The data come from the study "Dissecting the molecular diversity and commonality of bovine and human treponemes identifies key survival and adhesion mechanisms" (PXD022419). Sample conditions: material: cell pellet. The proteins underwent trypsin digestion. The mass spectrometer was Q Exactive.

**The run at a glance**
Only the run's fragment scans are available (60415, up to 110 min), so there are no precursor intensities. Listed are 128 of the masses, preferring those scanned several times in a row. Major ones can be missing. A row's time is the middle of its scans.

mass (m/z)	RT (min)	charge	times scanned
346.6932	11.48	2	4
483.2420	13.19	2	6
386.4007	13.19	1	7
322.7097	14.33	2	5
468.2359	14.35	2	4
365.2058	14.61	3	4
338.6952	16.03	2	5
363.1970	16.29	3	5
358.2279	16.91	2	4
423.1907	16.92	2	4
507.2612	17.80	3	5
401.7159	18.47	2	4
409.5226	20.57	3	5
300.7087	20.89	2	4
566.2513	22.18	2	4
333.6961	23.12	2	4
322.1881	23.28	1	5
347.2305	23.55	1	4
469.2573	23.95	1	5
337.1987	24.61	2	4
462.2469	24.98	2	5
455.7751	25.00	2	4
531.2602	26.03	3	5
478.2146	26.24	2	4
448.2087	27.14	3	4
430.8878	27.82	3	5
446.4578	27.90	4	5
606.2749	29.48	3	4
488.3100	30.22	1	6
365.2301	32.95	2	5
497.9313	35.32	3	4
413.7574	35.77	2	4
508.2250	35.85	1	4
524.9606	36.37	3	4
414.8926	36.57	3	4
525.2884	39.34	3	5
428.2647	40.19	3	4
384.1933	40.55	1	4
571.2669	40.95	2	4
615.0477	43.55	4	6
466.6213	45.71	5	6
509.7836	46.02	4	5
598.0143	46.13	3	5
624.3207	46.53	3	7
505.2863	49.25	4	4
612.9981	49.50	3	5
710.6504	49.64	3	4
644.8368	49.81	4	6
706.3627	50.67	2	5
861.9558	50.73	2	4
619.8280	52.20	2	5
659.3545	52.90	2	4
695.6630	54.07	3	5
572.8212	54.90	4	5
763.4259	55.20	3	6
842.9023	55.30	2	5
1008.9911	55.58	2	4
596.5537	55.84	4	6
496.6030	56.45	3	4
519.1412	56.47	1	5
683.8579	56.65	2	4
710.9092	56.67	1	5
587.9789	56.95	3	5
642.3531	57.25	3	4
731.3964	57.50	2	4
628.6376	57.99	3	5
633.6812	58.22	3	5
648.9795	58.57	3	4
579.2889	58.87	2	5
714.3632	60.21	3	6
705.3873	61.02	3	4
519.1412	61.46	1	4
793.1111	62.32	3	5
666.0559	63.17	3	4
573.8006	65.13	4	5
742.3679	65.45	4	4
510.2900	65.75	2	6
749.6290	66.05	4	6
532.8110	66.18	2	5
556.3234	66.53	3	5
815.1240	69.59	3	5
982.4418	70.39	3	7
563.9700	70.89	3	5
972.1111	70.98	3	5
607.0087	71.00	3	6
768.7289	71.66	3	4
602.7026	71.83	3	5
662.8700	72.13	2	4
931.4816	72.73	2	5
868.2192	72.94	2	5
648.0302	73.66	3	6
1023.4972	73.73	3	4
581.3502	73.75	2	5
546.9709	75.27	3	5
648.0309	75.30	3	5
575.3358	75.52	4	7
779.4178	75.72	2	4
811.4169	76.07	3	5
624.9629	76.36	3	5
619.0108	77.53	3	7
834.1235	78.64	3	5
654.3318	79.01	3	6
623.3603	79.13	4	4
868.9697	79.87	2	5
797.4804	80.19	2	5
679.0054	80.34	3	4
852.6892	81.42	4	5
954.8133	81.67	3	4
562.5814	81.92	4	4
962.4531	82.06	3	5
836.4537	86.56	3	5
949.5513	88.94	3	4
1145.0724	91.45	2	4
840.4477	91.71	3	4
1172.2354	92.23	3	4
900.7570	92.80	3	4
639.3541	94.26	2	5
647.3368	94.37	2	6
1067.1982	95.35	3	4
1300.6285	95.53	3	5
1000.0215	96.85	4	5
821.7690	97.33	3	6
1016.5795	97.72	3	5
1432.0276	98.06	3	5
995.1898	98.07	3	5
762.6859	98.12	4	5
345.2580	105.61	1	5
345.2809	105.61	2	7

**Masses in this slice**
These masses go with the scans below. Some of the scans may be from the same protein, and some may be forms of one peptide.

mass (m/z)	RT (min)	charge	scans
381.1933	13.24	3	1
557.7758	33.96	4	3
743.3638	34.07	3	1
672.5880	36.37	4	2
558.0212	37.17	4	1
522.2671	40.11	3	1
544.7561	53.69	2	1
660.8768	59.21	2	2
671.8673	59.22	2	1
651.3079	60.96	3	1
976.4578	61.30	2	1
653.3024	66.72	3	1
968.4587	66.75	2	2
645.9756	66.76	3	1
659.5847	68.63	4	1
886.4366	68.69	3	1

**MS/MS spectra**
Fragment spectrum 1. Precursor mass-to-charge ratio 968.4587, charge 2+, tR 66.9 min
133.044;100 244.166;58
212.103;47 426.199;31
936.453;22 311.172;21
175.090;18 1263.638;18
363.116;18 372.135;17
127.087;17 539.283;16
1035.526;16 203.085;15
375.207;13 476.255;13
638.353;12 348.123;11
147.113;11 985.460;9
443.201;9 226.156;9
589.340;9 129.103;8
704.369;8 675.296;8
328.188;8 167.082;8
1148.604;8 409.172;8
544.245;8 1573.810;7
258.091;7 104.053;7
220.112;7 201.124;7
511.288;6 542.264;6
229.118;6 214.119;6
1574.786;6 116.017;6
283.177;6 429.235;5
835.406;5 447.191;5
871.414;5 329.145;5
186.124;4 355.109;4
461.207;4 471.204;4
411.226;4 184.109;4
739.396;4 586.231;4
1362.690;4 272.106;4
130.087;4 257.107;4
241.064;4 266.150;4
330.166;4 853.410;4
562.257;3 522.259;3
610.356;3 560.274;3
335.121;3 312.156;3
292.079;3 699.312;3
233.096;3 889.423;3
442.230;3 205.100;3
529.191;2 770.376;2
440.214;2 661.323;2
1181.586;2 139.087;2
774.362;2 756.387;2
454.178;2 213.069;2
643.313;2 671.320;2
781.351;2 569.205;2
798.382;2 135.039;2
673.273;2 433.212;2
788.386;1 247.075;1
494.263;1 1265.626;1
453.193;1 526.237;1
Best match: AMC[Carbamidomethyl]PNVDLVTMDITMPK (prob. 0.99)
From: Chemotaxis protein CheY (cheY, A0A0B7GSC5, Treponema phagedenis)
Peak annotations:
immonium C(cam)	133.04
y2	244.17
internal PNVD	426.20
y8	936.45
internal PNV	311.17
a2	175.09
y11	1263.64
b3	363.12
internal C[Carbamidomethyl]PN	372.14
internal PNVDL	539.28
y9	1035.53
b2	203.09
y3	375.21
y4	476.26
internal PNVDLV	638.35
internal TMD	348.12
y1	147.11
y2-H2O	226.16
y5	589.34
y1-H2O	129.10
y6	704.37
internal VDL	328.19
y10	1148.60
y14	1573.81
immonium M	104.05
internal DLVT	429.24
y7	835.41
internal VTMD	447.19
internal NVD	329.15
internal TMDI	461.21
internal C[Carbamidomethyl]PNV	471.20
y12	1362.69
y1-NH3	130.09
internal DIT	330.17
a3	335.12
internal DIT-H2O	312.16
internal NVDL	442.23
b6	673.27

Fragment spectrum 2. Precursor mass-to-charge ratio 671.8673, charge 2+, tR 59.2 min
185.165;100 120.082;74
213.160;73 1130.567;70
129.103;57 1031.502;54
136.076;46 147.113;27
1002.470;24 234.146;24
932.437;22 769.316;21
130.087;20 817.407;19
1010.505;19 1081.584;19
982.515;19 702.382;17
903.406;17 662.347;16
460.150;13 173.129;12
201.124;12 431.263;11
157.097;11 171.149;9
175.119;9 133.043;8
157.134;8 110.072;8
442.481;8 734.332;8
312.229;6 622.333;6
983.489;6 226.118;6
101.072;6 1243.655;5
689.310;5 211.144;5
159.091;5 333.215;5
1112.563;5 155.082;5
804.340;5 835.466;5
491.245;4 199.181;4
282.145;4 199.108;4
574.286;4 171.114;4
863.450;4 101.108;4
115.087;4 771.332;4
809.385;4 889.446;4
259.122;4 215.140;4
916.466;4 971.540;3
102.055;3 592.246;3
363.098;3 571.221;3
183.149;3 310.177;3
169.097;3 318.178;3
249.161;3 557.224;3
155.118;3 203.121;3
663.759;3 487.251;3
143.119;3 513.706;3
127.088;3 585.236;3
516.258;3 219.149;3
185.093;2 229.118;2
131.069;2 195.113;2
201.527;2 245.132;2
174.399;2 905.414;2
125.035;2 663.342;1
Best match: VLVVDDSIFVSK + a sodium ion in place of a proton (+21.982 Da) (site open) (prob. 0.90)
From: Chemotaxis protein CheY (cheY, A0A0B7GSC5, Treponema phagedenis)
Peak annotations:
a2	185.17
immonium F	120.08
b2	213.16
y10	1130.57
y1-H2O	129.10
y9	1031.50
y1	147.11
y2	234.15
y8	932.44
y1-NH3	130.09
y7	817.41
internal SI-CO	173.13
internal SI	201.12
b3	312.23
y11^2	622.33
y11	1243.66
y3	333.22
y10-H2O	1112.56
b8	863.45
immonium K	101.11
y9^2	516.26
b6	663.34

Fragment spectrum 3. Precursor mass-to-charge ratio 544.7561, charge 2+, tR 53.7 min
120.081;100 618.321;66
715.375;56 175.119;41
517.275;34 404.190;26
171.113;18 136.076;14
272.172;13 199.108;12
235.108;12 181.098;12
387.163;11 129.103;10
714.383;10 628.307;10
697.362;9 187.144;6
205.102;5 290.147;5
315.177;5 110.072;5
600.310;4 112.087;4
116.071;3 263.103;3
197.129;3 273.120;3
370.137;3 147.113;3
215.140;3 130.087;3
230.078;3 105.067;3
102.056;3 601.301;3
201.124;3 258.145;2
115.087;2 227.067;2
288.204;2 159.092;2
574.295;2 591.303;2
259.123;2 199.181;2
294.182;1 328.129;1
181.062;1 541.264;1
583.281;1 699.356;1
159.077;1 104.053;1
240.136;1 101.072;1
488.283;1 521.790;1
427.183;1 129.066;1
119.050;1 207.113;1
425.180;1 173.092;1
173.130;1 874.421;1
Best match: [Gln->pyro-Glu]-QDFPTINDR (prob. 0.99)
From: Chemotaxis protein CheY (cheY, A0A0B7GSC5, Treponema phagedenis)
Peak annotations:
immonium F	120.08
y5	618.32
y6	715.38
y1	175.12
y4	517.28
y3	404.19
internal PT-CO	171.11
internal PT	199.11
internal DF-CO	235.11
internal PT-H2O	181.10
y3-NH3	387.16
y6-H2O	697.36
internal TI-CO	187.14
y2	290.15
y5-H2O	600.31
immonium R-NH3	112.09
internal DF	263.10
internal TI-H2O	197.13
y2-NH3	273.12
internal TI	215.14
internal ND	230.08
y5-NH3	601.30
b2	227.07
internal PTIND	541.26
immonium Q	101.07

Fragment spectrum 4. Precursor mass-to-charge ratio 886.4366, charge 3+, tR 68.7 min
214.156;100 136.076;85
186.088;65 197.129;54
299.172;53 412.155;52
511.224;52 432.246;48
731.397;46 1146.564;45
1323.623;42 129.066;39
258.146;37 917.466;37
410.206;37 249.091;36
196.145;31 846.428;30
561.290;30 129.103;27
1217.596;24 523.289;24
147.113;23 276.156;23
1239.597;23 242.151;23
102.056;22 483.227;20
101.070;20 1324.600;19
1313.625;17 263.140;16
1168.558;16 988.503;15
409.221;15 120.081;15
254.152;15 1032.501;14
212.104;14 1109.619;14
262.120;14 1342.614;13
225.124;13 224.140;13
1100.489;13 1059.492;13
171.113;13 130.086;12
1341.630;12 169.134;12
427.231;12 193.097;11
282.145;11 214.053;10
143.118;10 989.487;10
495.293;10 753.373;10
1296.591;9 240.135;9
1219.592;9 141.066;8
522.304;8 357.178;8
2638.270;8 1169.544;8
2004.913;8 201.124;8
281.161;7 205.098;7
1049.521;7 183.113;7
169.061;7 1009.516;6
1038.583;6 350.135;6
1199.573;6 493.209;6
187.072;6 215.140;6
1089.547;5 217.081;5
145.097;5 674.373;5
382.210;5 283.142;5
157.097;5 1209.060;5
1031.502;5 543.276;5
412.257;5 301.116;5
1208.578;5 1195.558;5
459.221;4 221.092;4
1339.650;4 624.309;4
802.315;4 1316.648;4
Best match: QIGQILTSEGYEVAGTAADGLEGVEK + a sodium ion in place of a proton (+21.982 Da) (site open) (prob. 0.90)
From: Chemotaxis protein CheY (cheY, A0A0B7GSC5, Treponema phagedenis)
Peak annotations:
a2	214.16
immonium Y	136.08
internal GQ	186.09
internal LT-H2O	197.13
b3	299.17
y4	432.25
y7	731.40
y12	1146.56
b12-H2O	1323.62
internal AG	129.07
y2-H2O	258.15
y9	917.47
b4-NH3	410.21
y8	846.43
y5	561.29
y1-H2O	129.10
y13	1217.60
b5-NH3	523.29
y1	147.11
y2	276.16
b2	242.15
immonium E	102.06
a1	101.07
b12-NH3	1324.60
y10	988.50
b4-H2O	409.22
b2-NH3	225.12
b2-H2O	224.14
y21^2	1059.49
internal IG	171.11
y1-NH3	130.09
b12	1341.63
b4	427.23
internal GY-CO	193.10
b3-NH3	282.15
internal IG-CO	143.12
b5-H2O	522.30
internal ADGL	357.18
y20	2004.91
b3-H2O	281.16
internal EG-H2O	169.06
internal EGY	350.14
internal EG	187.07
internal LT	215.14
y11	1089.55
internal SE	217.08
y6	674.37
internal GV	157.10
y5-H2O	543.28
internal IGQI	412.26
y24^2	1208.58
internal GY	221.09

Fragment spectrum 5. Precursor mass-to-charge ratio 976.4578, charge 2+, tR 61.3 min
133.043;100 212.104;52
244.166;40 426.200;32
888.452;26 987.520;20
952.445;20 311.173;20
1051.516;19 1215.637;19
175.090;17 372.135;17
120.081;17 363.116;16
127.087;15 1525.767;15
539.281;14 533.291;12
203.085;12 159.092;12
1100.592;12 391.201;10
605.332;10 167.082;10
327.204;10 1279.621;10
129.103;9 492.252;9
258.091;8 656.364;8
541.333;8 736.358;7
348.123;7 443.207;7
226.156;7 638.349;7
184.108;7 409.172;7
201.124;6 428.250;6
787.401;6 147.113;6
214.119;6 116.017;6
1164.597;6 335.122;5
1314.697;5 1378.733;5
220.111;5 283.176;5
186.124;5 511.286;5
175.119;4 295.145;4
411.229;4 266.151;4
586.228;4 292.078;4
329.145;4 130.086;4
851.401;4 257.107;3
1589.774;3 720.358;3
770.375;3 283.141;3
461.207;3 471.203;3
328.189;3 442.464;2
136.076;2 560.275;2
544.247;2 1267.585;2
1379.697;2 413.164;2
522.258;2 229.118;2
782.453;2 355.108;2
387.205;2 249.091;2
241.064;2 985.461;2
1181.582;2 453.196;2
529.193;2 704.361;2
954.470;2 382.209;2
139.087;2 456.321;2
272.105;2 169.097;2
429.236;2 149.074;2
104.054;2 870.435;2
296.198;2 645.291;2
Relative to scan 1, the neutral mass is about 16.00 Da heavier. Shared peaks include scan 1's b2, b3, y1 and y2. Moved by the same mass: scan 1's y3 to 391.20, y4 to 492.25, y5 to 605.33, y6 to 720.36, y7 to 851.40.
Best match: AMC[Carbamidomethyl]PNVDLVTMDITM[Oxidation]PK (prob. 0.99)
From: Chemotaxis protein CheY (cheY, A0A0B7GSC5, Treponema phagedenis)
Peak annotations:
immonium C(cam)	133.04
y2	244.17
internal PNVD	426.20
y8-CH4SO	888.45
y9-CH4SO	987.52
y8	952.45
internal PNV	311.17
y9	1051.52
y11-CH4SO	1215.64
a2	175.09
internal C[Carbamidomethyl]PN	372.14
b3	363.12
internal PNVDL	539.28
b2	203.09
y3	391.20
y5	605.33
y3-CH4SO	327.20
y11	1279.62
y1-H2O	129.10
y4	492.25
y6-CH4SO	656.36
y5-CH4SO	541.33
internal TMD	348.12
y2-H2O	226.16
internal PNVDLV	638.35
y4-CH4SO	428.25
y7-CH4SO	787.40
y1	147.11
y10	1164.60
a3	335.12
y12-CH4SO	1314.70
internal NVD	329.15
y1-NH3	130.09
y7	851.40
y14	1589.77
y6	720.36
internal TMDI	461.21
internal C[Carbamidomethyl]PNV	471.20
internal VDL	328.19
internal DLVT	429.24
immonium M	104.05

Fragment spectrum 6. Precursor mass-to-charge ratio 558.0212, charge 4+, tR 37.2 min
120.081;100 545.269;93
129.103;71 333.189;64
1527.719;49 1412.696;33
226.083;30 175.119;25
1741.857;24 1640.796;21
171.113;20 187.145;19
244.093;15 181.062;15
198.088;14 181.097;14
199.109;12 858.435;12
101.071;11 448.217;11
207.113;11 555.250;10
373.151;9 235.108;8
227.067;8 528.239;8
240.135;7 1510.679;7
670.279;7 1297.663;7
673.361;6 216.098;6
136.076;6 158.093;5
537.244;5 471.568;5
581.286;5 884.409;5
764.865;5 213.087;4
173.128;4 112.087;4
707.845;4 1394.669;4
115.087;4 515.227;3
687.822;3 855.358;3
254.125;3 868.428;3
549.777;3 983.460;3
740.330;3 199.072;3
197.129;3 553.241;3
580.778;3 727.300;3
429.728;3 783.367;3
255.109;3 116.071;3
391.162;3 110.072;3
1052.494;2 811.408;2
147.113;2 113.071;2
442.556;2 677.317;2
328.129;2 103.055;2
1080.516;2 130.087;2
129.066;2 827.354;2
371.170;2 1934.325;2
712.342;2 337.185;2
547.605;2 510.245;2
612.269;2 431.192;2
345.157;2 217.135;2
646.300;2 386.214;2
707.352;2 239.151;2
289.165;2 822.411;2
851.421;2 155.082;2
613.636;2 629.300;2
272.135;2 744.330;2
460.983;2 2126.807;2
Best match: QDFPTIN[Deamidated]DRAPDGQKPDGTR (prob. 0.95)
From: Chemotaxis protein CheY (cheY, A0A0B7GSC5, Treponema phagedenis)
Peak annotations:
immonium F	120.08
y5	545.27
y3	333.19
y14	1527.72
y13	1412.70
b2-H2O	226.08
y1	175.12
y16	1741.86
y15	1640.80
internal PT-CO	171.11
b2	244.09
internal PT-H2O	181.10
internal PT	199.11
a1	101.07
y4	448.22
b3-H2O	373.15
b2-NH3	227.07
y5-NH3	528.24
y14-NH3	1510.68
y12	1297.66
y6	673.36
a2	216.10
y1-NH3	158.09
y13^3	471.57
y16^3	581.29
internal PD	213.09
immonium R-NH3	112.09
y13-H2O	1394.67
y8^2	429.73
b3	391.16
y6^2	337.19
y15^3	547.61
y4-NH3	431.19
y17^3	613.64
internal DR	272.14

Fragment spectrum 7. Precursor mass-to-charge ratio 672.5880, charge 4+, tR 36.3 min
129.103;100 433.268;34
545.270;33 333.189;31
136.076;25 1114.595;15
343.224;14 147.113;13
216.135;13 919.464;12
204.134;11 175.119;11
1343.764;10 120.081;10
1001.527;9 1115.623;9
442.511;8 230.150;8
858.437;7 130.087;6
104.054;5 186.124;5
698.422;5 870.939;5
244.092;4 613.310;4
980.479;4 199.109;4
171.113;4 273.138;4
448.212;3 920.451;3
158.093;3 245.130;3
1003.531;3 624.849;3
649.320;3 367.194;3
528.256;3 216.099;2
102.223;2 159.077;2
Compared with scan 6, the neutral mass is about 458.27 Da heavier. The peaks in common include scan 6's y1, y3, y4 and y5.
Best match: MISKQDFPTINDRAPDGQKPDGTR (prob. 0.90)
From: Chemotaxis protein CheY (cheY, A0A0B7GSC5, Treponema phagedenis)
Peak annotations:
y5	545.27
y3	333.19
y17^2	919.46
y1	175.12
immonium F	120.08
y8	858.44
immonium M	104.05
y16^2	870.94
y17^3	613.31
y5^2	273.14
y4	448.21
y1-NH3	158.09
b2	245.13
y4-NH3^2	216.10

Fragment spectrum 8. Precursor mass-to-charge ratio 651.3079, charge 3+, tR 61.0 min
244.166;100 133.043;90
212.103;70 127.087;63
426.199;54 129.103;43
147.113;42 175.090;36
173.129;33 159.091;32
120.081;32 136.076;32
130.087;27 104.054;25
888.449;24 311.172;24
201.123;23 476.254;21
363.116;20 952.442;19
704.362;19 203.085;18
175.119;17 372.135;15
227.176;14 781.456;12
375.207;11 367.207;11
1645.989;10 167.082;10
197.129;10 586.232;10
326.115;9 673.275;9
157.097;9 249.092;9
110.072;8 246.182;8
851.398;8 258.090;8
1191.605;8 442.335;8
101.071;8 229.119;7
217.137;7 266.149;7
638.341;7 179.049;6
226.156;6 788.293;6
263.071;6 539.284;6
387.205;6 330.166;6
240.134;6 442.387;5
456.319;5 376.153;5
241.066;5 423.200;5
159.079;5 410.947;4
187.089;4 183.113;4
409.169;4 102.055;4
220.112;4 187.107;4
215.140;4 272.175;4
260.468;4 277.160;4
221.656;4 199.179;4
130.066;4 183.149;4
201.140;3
Same neutral mass as scan 5, at another charge and at about the same time. A modification may sit on another residue here, which would move the fragments between the two sites. The peaks in common include scan 5's b2, b3, y1, y2, y7 and y8.
Best match: AMC[Carbamidomethyl]PNVDLVTM[Oxidation]DITMPK (prob. 0.99)
From: Chemotaxis protein CheY (cheY, A0A0B7GSC5, Treponema phagedenis)
Peak annotations:
y2	244.17
immonium C(cam)	133.04
y7^2	426.20
y1-H2O	129.10
y1	147.11
a2	175.09
y1-NH3	130.09
immonium M	104.05
y8-CH4SO	888.45
internal PNV	311.17
y4	476.25
b3	363.12
y8	952.44
y6	704.36
b2	203.09
internal C[Carbamidomethyl]PN	372.14
y3	375.21
b6	673.28
y7	851.40
y2-H2O	226.16
b7	788.29
internal PNVDL	539.28
internal DIT	330.17
internal M[Oxidation]DI	376.15

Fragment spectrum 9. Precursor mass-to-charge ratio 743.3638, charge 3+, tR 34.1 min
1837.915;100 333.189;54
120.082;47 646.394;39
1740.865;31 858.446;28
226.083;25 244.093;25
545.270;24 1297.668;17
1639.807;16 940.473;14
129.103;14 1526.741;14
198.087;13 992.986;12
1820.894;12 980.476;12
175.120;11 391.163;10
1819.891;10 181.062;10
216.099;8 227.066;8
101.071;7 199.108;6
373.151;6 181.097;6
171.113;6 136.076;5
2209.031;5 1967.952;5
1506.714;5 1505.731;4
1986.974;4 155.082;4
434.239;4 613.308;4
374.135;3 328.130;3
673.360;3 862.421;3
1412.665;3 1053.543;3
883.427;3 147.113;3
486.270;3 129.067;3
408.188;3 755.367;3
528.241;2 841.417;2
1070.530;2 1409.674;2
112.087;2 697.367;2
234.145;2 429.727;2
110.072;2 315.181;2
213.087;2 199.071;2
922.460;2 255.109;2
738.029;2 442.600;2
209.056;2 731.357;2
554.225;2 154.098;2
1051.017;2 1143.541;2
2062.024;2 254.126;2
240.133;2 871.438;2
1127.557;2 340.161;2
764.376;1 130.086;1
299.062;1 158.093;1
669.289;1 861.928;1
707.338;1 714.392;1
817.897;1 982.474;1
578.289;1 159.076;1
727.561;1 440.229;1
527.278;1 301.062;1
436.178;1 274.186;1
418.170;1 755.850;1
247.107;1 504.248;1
Against scan 6, the neutral mass is about 0.99 Da lighter. The peaks in common include that scan's b2, b3, y1, y3, y5, y6, y8^2 and y12. Shifted by that mass, divided by the ion's charge: that scan's y14 to 1526.74, y15 to 1639.81, y16 to 1740.87, y17^3 to 613.31.
Best match: QDFPTINDRAPDGQKPDGTR (prob. 0.99)
From: Chemotaxis protein CheY (cheY, A0A0B7GSC5, Treponema phagedenis)
Peak annotations:
y17	1837.92
y3	333.19
immonium F	120.08
y16	1740.87
y8	858.45
b2-H2O	226.08
b2	244.09
y5	545.27
y12	1297.67
y15	1639.81
y14	1526.74
y18^2	992.99
y17-NH3	1820.89
y1	175.12
b3	391.16
y17-H2O	1819.89
a2	216.10
b2-NH3	227.07
a1	101.07
internal PT	199.11
b3-H2O	373.15
internal PT-H2O	181.10
internal PT-CO	171.11
y18-NH3	1967.95
y17^3	613.31
b3-NH3	374.14
y6	673.36
y16-NH3^2	862.42
y14-NH3^2	755.37
y5-NH3	528.24
y8-NH3	841.42
y10	1070.53
immonium R-NH3	112.09
internal PTINDR	697.37
y8^2	429.73
y3-H2O	315.18
internal PD	213.09
y1-NH3	158.09
y16-H2O^2	861.93
internal GT	159.08
internal DRAP	440.23

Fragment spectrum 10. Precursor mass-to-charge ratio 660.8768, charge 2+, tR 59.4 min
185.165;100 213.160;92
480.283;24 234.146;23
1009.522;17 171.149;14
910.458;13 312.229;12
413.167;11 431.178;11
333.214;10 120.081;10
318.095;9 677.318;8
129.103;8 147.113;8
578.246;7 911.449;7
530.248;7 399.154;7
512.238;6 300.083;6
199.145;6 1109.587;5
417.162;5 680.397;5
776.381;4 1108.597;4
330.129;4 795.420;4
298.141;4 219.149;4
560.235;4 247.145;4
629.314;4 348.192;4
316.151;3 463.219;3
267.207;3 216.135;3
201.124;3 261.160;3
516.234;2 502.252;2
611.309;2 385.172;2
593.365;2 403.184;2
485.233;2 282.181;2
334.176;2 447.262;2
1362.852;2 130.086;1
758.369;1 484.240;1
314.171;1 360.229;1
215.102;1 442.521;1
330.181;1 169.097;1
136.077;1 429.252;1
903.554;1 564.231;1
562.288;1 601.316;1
Against scan 2, this peptide measures about 21.98 Da lighter. The peaks in common include scan 2's b2, b3, y1, y2 and y3. Shifted by that mass: that scan's y7 to 795.42, y8 to 910.46, y9 to 1009.52, y10 to 1108.60.
Best match: VLVVDDSIFVSK (prob. 0.99)
From: Chemotaxis protein CheY (cheY, A0A0B7GSC5, Treponema phagedenis)
Peak annotations:
a2	185.17
b2	213.16
y4	480.28
y2	234.15
y9	1009.52
internal VV-CO	171.15
y8	910.46
b3	312.23
internal DDSI	431.18
y3	333.21
immonium F	120.08
internal DDS	318.10
y1-H2O	129.10
y1	147.11
internal DDS-H2O	300.08
internal VV	199.15
internal VDDS	417.16
y6	680.40
y10	1108.60
internal VDD	330.13
y7	795.42
internal DSI-H2O	298.14
internal FV-CO	219.15
internal FV	247.15
internal SIF	348.19
internal DSI	316.15
internal DSIF	463.22
y2-H2O	216.14
internal SI	201.12
internal IF	261.16
y5	593.37
internal FVS	334.18
internal SIFV	447.26
y1-NH3	130.09
internal VVD	314.17
internal IFV	360.23
internal VD	215.10
internal SIF-H2O	330.18

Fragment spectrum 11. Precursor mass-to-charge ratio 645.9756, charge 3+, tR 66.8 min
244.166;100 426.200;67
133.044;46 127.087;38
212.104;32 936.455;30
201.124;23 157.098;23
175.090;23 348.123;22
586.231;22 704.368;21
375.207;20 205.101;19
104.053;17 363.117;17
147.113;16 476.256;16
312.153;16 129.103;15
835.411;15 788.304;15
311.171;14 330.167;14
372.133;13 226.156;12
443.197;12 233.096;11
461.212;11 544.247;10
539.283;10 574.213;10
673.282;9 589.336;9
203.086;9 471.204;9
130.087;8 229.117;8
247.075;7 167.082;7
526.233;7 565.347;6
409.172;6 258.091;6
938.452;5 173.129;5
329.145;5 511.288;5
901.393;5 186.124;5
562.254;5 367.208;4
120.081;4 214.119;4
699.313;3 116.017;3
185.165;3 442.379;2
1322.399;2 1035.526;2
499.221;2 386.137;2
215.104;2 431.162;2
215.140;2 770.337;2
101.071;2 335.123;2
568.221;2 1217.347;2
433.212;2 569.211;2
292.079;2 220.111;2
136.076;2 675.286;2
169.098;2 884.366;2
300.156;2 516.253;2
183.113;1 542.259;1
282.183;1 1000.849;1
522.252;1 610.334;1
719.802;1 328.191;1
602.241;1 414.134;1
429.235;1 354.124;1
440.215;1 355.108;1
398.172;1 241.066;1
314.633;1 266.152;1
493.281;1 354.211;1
The same neutral mass as scan 1, in a different charge state and at about the same time. Recurring here: that scan's y2, y3, y4, y5, y6, y7, y8 and y9.
Best match: AMC[Carbamidomethyl]PNVDLVTMDITMPK (prob. 0.99)
From: Chemotaxis protein CheY (cheY, A0A0B7GSC5, Treponema phagedenis)
Peak annotations:
y2	244.17
internal PNVD	426.20
immonium C(cam)	133.04
y8	936.46
a2	175.09
internal TMD	348.12
y6	704.37
y3	375.21
immonium M	104.05
b3	363.12
y1	147.11
y4	476.26
y1-H2O	129.10
y7	835.41
b7	788.30
internal PNV	311.17
internal DIT	330.17
internal C[Carbamidomethyl]PN	372.13
y2-H2O	226.16
internal PNVDL	539.28
b5	574.21
b6	673.28
y5	589.34
b2	203.09
internal C[Carbamidomethyl]PNV	471.20
y1-NH3	130.09
internal NVD	329.15
b8	901.39
y9	1035.53
a3	335.12
b8-NH3	884.37
internal DLVT	429.24

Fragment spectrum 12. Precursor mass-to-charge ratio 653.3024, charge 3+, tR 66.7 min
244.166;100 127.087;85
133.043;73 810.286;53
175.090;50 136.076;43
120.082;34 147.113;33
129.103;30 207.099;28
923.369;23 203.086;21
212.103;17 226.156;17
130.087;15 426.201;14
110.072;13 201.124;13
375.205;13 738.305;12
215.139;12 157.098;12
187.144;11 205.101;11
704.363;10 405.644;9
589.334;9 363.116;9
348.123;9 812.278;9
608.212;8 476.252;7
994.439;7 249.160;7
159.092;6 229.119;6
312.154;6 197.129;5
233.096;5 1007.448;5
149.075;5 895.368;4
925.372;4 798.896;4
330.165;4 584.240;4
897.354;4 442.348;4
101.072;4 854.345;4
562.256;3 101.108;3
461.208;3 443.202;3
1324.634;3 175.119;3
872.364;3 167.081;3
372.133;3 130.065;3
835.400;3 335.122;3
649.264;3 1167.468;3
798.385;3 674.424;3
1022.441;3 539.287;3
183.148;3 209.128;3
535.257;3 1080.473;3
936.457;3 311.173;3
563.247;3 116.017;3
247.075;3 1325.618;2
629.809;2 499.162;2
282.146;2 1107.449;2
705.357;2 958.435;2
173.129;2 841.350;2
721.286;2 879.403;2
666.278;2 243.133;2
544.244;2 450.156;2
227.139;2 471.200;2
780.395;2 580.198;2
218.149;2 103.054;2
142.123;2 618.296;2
Compared with scan 11, the neutral mass is about 21.98 Da heavier. The peaks in common include scan 11's y1, y2, y3, y4, y5, y6, y7 and y8. Moved by the same mass: that scan's b7 to 810.29, b8 to 923.37.
Best match: AMC[Carbamidomethyl]PNVDLVTMDITMPK and a sodium ion in place of a proton (+21.982 Da), position not fixed by the fragments (prob. 0.90)
From: Chemotaxis protein CheY (cheY, A0A0B7GSC5, Treponema phagedenis)
Peak annotations:
y2	244.17
immonium C(cam)	133.04
b7	810.29
a2	175.09
y1	147.11
y1-H2O	129.10
b8	923.37
b2	203.09
y2-H2O	226.16
y1-NH3	130.09
y3	375.21
y6	704.36
y5	589.33
b3	363.12
internal TMD	348.12
y4	476.25
a9	994.44
internal DIT-H2O	312.15
internal DIT	330.17
immonium K	101.11
internal TMDI	461.21
internal C[Carbamidomethyl]PN	372.13
y7	835.40
a3	335.12
y14^2	798.39
b9	1022.44
y8	936.46
internal PNV	311.17
y2-NH3	227.14
internal C[Carbamidomethyl]PNV	471.20

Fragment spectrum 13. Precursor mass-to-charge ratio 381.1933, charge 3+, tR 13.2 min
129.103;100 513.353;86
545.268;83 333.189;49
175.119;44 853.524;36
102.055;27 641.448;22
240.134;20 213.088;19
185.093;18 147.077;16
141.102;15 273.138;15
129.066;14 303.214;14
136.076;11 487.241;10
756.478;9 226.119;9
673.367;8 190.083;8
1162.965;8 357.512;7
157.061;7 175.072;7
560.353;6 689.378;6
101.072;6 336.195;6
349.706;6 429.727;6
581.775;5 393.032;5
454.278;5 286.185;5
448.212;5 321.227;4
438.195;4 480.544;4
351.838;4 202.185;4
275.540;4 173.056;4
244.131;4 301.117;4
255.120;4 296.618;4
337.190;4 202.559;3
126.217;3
Relative to scan 9, this peptide measures about 1086.51 Da lighter. Shared peaks include scan 9's y1, y3, y5, y6 and y8^2.
Best match: APDGQKPDGTR (prob. 0.99)
From: Chemotaxis protein CheY (cheY, A0A0B7GSC5, Treponema phagedenis)
Peak annotations:
y5	545.27
y3	333.19
y1	175.12
a2	141.10
y5^2	273.14
y9^2	487.24
y6	673.37
y10^3	357.51
immonium Q	101.07
y8^2	429.73
y4	448.21
internal DGQ	301.12
y6^2	337.19

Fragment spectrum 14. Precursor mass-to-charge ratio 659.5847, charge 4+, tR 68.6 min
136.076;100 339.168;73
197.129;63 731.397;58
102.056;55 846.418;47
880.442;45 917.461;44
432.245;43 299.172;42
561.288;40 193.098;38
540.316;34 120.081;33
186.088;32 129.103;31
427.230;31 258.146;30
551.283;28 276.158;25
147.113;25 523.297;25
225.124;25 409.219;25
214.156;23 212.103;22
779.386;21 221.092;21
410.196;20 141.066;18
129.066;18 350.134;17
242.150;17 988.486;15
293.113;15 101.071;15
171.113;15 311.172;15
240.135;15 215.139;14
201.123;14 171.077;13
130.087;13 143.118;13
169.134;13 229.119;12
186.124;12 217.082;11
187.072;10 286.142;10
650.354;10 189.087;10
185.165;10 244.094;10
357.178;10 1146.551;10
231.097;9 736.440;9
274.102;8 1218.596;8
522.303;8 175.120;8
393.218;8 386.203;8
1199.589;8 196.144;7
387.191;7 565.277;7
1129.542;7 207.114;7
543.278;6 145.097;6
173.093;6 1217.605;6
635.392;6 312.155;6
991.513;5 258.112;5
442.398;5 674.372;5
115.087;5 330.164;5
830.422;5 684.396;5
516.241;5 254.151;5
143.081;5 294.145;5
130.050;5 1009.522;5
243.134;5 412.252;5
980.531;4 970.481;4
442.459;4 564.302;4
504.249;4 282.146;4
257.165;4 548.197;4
Compared with scan 4, the neutral mass is about 21.98 Da lighter. The peaks in common include scan 4's y5, y6, y7, y8, y9, y10, y12 and y13.
Best match: QIGQILTSEGYEVAGTAADGLEGVEK (prob. 0.99)
From: Chemotaxis protein CheY (cheY, A0A0B7GSC5, Treponema phagedenis)
Peak annotations:
immonium Y	136.08
internal LT-H2O	197.13
y7	731.40
immonium E	102.06
y8	846.42
y9	917.46
y4	432.25
b3	299.17
y5	561.29
internal GY-CO	193.10
b5	540.32
internal GQ	186.09
y1-H2O	129.10
b4	427.23
y2-H2O	258.15
y2	276.16
y1	147.11
b2-NH3	225.12
b4-H2O	409.22
a2	214.16
internal GY	221.09
internal AG	129.07
internal EGY	350.13
b2	242.15
y10	988.49
internal YE	293.11
a1	101.07
internal IG	171.11
internal LT	215.14
internal EV-CO	201.12
internal TS-H2O	171.08
y1-NH3	130.09
internal IG-CO	143.12
internal EV	229.12
internal SE	217.08
internal EG	187.07
internal DGL	286.14
internal TS	189.09
internal ADG	244.09
internal EVAG	357.18
y12	1146.55
b7-H2O	736.44
internal SEG	274.10
b5-H2O	522.30
y13-H2O	1199.59
y12-NH3^2	565.28
y12-NH3	1129.54
y5-H2O	543.28
internal TA-CO	145.10
internal TA	173.09
y13	1217.61
b6-H2O	635.39
y6	674.37
internal AA-CO	115.09
internal AA	143.08
b10-H2O	1009.52
internal LE	243.13
y10-H2O	970.48
b3-NH3	282.15

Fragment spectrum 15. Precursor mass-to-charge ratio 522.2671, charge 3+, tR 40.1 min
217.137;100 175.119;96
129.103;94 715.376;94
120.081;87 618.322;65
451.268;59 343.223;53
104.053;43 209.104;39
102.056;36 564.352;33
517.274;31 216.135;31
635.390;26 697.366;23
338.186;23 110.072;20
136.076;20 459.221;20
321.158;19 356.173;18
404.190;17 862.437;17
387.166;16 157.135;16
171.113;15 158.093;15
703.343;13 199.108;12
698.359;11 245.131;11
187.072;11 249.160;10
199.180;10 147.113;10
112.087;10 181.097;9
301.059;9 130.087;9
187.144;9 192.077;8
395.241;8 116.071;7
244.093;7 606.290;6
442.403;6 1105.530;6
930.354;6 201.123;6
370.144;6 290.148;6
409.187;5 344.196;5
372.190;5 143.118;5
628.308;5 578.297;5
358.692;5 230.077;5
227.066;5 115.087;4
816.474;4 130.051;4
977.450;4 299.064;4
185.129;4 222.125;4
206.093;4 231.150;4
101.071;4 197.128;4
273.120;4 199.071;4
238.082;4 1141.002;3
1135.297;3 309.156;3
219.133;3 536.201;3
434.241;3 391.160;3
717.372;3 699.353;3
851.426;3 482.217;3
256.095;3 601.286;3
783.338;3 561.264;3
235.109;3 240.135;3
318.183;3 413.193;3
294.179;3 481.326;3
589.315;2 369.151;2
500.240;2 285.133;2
Relative to scan 3, this peptide measures about 476.28 Da heavier. Shared peaks include that scan's y1, y2, y3, y4, y5 and y6. Shifted by that mass: that scan's b2 to 703.34 (b6 here).
Best match: MISKQDFPTINDR (prob. 0.99)
From: Chemotaxis protein CheY (cheY, A0A0B7GSC5, Treponema phagedenis)
Peak annotations:
a2	217.14
y1	175.12
y6	715.38
immonium F	120.08
y5	618.32
immonium M	104.05
y4	517.27
internal SK	216.14
y6-H2O	697.37
internal SKQD	459.22
y3	404.19
y7	862.44
y3-NH3	387.17
internal PT-CO	171.11
y1-NH3	158.09
b6	703.34
internal PT	199.11
y6-NH3	698.36
b2	245.13
immonium R-NH3	112.09
internal PT-H2O	181.10
internal QD	244.09
y9	1105.53
internal IS	201.12
y2	290.15
internal SKQ	344.20
internal KQD	372.19
internal ND	230.08
immonium Q	101.07
y2-NH3	273.12
internal QDF	391.16
y12^2	717.37
y5-NH3	601.29
y4-NH3	500.24

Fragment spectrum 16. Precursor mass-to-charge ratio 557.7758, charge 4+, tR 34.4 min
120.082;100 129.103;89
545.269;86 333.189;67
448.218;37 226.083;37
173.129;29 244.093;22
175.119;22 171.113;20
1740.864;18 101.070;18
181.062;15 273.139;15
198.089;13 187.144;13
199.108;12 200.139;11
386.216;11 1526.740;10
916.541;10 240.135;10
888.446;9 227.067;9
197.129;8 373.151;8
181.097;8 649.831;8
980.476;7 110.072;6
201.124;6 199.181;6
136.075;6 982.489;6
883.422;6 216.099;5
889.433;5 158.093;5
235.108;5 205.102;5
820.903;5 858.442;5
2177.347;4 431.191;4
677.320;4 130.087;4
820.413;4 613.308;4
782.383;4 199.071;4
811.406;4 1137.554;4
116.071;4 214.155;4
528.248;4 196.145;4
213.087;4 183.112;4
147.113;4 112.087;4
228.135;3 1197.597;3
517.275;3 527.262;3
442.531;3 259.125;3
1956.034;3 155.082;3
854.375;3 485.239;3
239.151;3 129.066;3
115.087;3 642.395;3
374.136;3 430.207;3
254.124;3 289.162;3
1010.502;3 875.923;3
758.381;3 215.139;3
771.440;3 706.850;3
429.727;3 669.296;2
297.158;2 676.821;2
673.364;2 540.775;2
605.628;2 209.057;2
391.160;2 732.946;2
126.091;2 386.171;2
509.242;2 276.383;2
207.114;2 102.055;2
The same neutral mass as scan 9, in a different charge state and at about the same time. The peaks in common include that scan's y3, y5, y6, y8, y8^2, y14, y16 and y17^3.
Best match: QDFPTINDRAPDGQKPDGTR (prob. 0.99)
From: Chemotaxis protein CheY (cheY, A0A0B7GSC5, Treponema phagedenis)
Peak annotations:
immonium F	120.08
y5	545.27
y3	333.19
y4	448.22
b2-H2O	226.08
b2	244.09
y1	175.12
internal PT-CO	171.11
y16	1740.86
a1	101.07
y5^2	273.14
internal TI-CO	187.14
internal PT	199.11
internal IN-CO	200.14
y14	1526.74
b2-NH3	227.07
internal TI-H2O	197.13
b3-H2O	373.15
internal PT-H2O	181.10
a2	216.10
y1-NH3	158.09
y8	858.44
y4-NH3	431.19
y15^2	820.41
y17^3	613.31
y15-H2O^2	811.41
internal PD	213.09
immonium R-NH3	112.09
internal IN	228.14
y5-H2O	527.26
b3-NH3	374.14
y4-H2O	430.21
internal TI	215.14
y13^2	706.85
y8^2	429.73
b12-H2O^2	676.82
y6	673.36
b3	391.16

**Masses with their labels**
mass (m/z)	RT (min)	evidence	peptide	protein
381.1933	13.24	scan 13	APDGQKPDGTR	cheY
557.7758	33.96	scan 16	QDFPTINDRAPDGQKPDGTR	cheY
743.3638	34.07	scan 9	QDFPTINDRAPDGQKPDGTR	cheY
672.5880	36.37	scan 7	MISKQDFPTINDRAPDGQKPDGTR	cheY
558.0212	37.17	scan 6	QDFPTIN[Deamidated]DRAPDGQKPDGTR	cheY
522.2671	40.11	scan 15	MISKQDFPTINDR	cheY
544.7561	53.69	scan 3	[Gln->pyro-Glu]-QDFPTINDR	cheY
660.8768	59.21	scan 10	VLVVDDSIFVSK	cheY
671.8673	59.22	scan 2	VLVVDDSIFVSK and a sodium ion in place of a proton (+21.982 Da), position not fixed by the fragments	cheY
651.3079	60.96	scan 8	AMC[Carbamidomethyl]PNVDLVTM[Oxidation]DITMPK	cheY
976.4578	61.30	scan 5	AMC[Carbamidomethyl]PNVDLVTMDITM[Oxidation]PK	cheY
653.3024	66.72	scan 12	AMC[Carbamidomethyl]PNVDLVTMDITMPK, carrying a sodium ion in place of a proton (+21.982 Da) at an undetermined site	cheY
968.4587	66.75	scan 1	AMC[Carbamidomethyl]PNVDLVTMDITMPK	cheY
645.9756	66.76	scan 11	AMC[Carbamidomethyl]PNVDLVTMDITMPK	cheY
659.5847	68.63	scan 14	QIGQILTSEGYEVAGTAADGLEGVEK	cheY
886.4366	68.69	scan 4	QIGQILTSEGYEVAGTAADGLEGVEK and a sodium ion in place of a proton (+21.982 Da), position not fixed by the fragments	cheY

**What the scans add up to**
- Scans 1, 2, 3, 4, 5, 6, 7, 8, 9, 10, 11, 12, 13, 14, 15 and 16: 8 peptides of Chemotaxis protein CheY (cheY, A0A0B7GSC5, Treponema phagedenis). These scans cover residues 1-24, 27-64 and 67-83 of its 145 residues.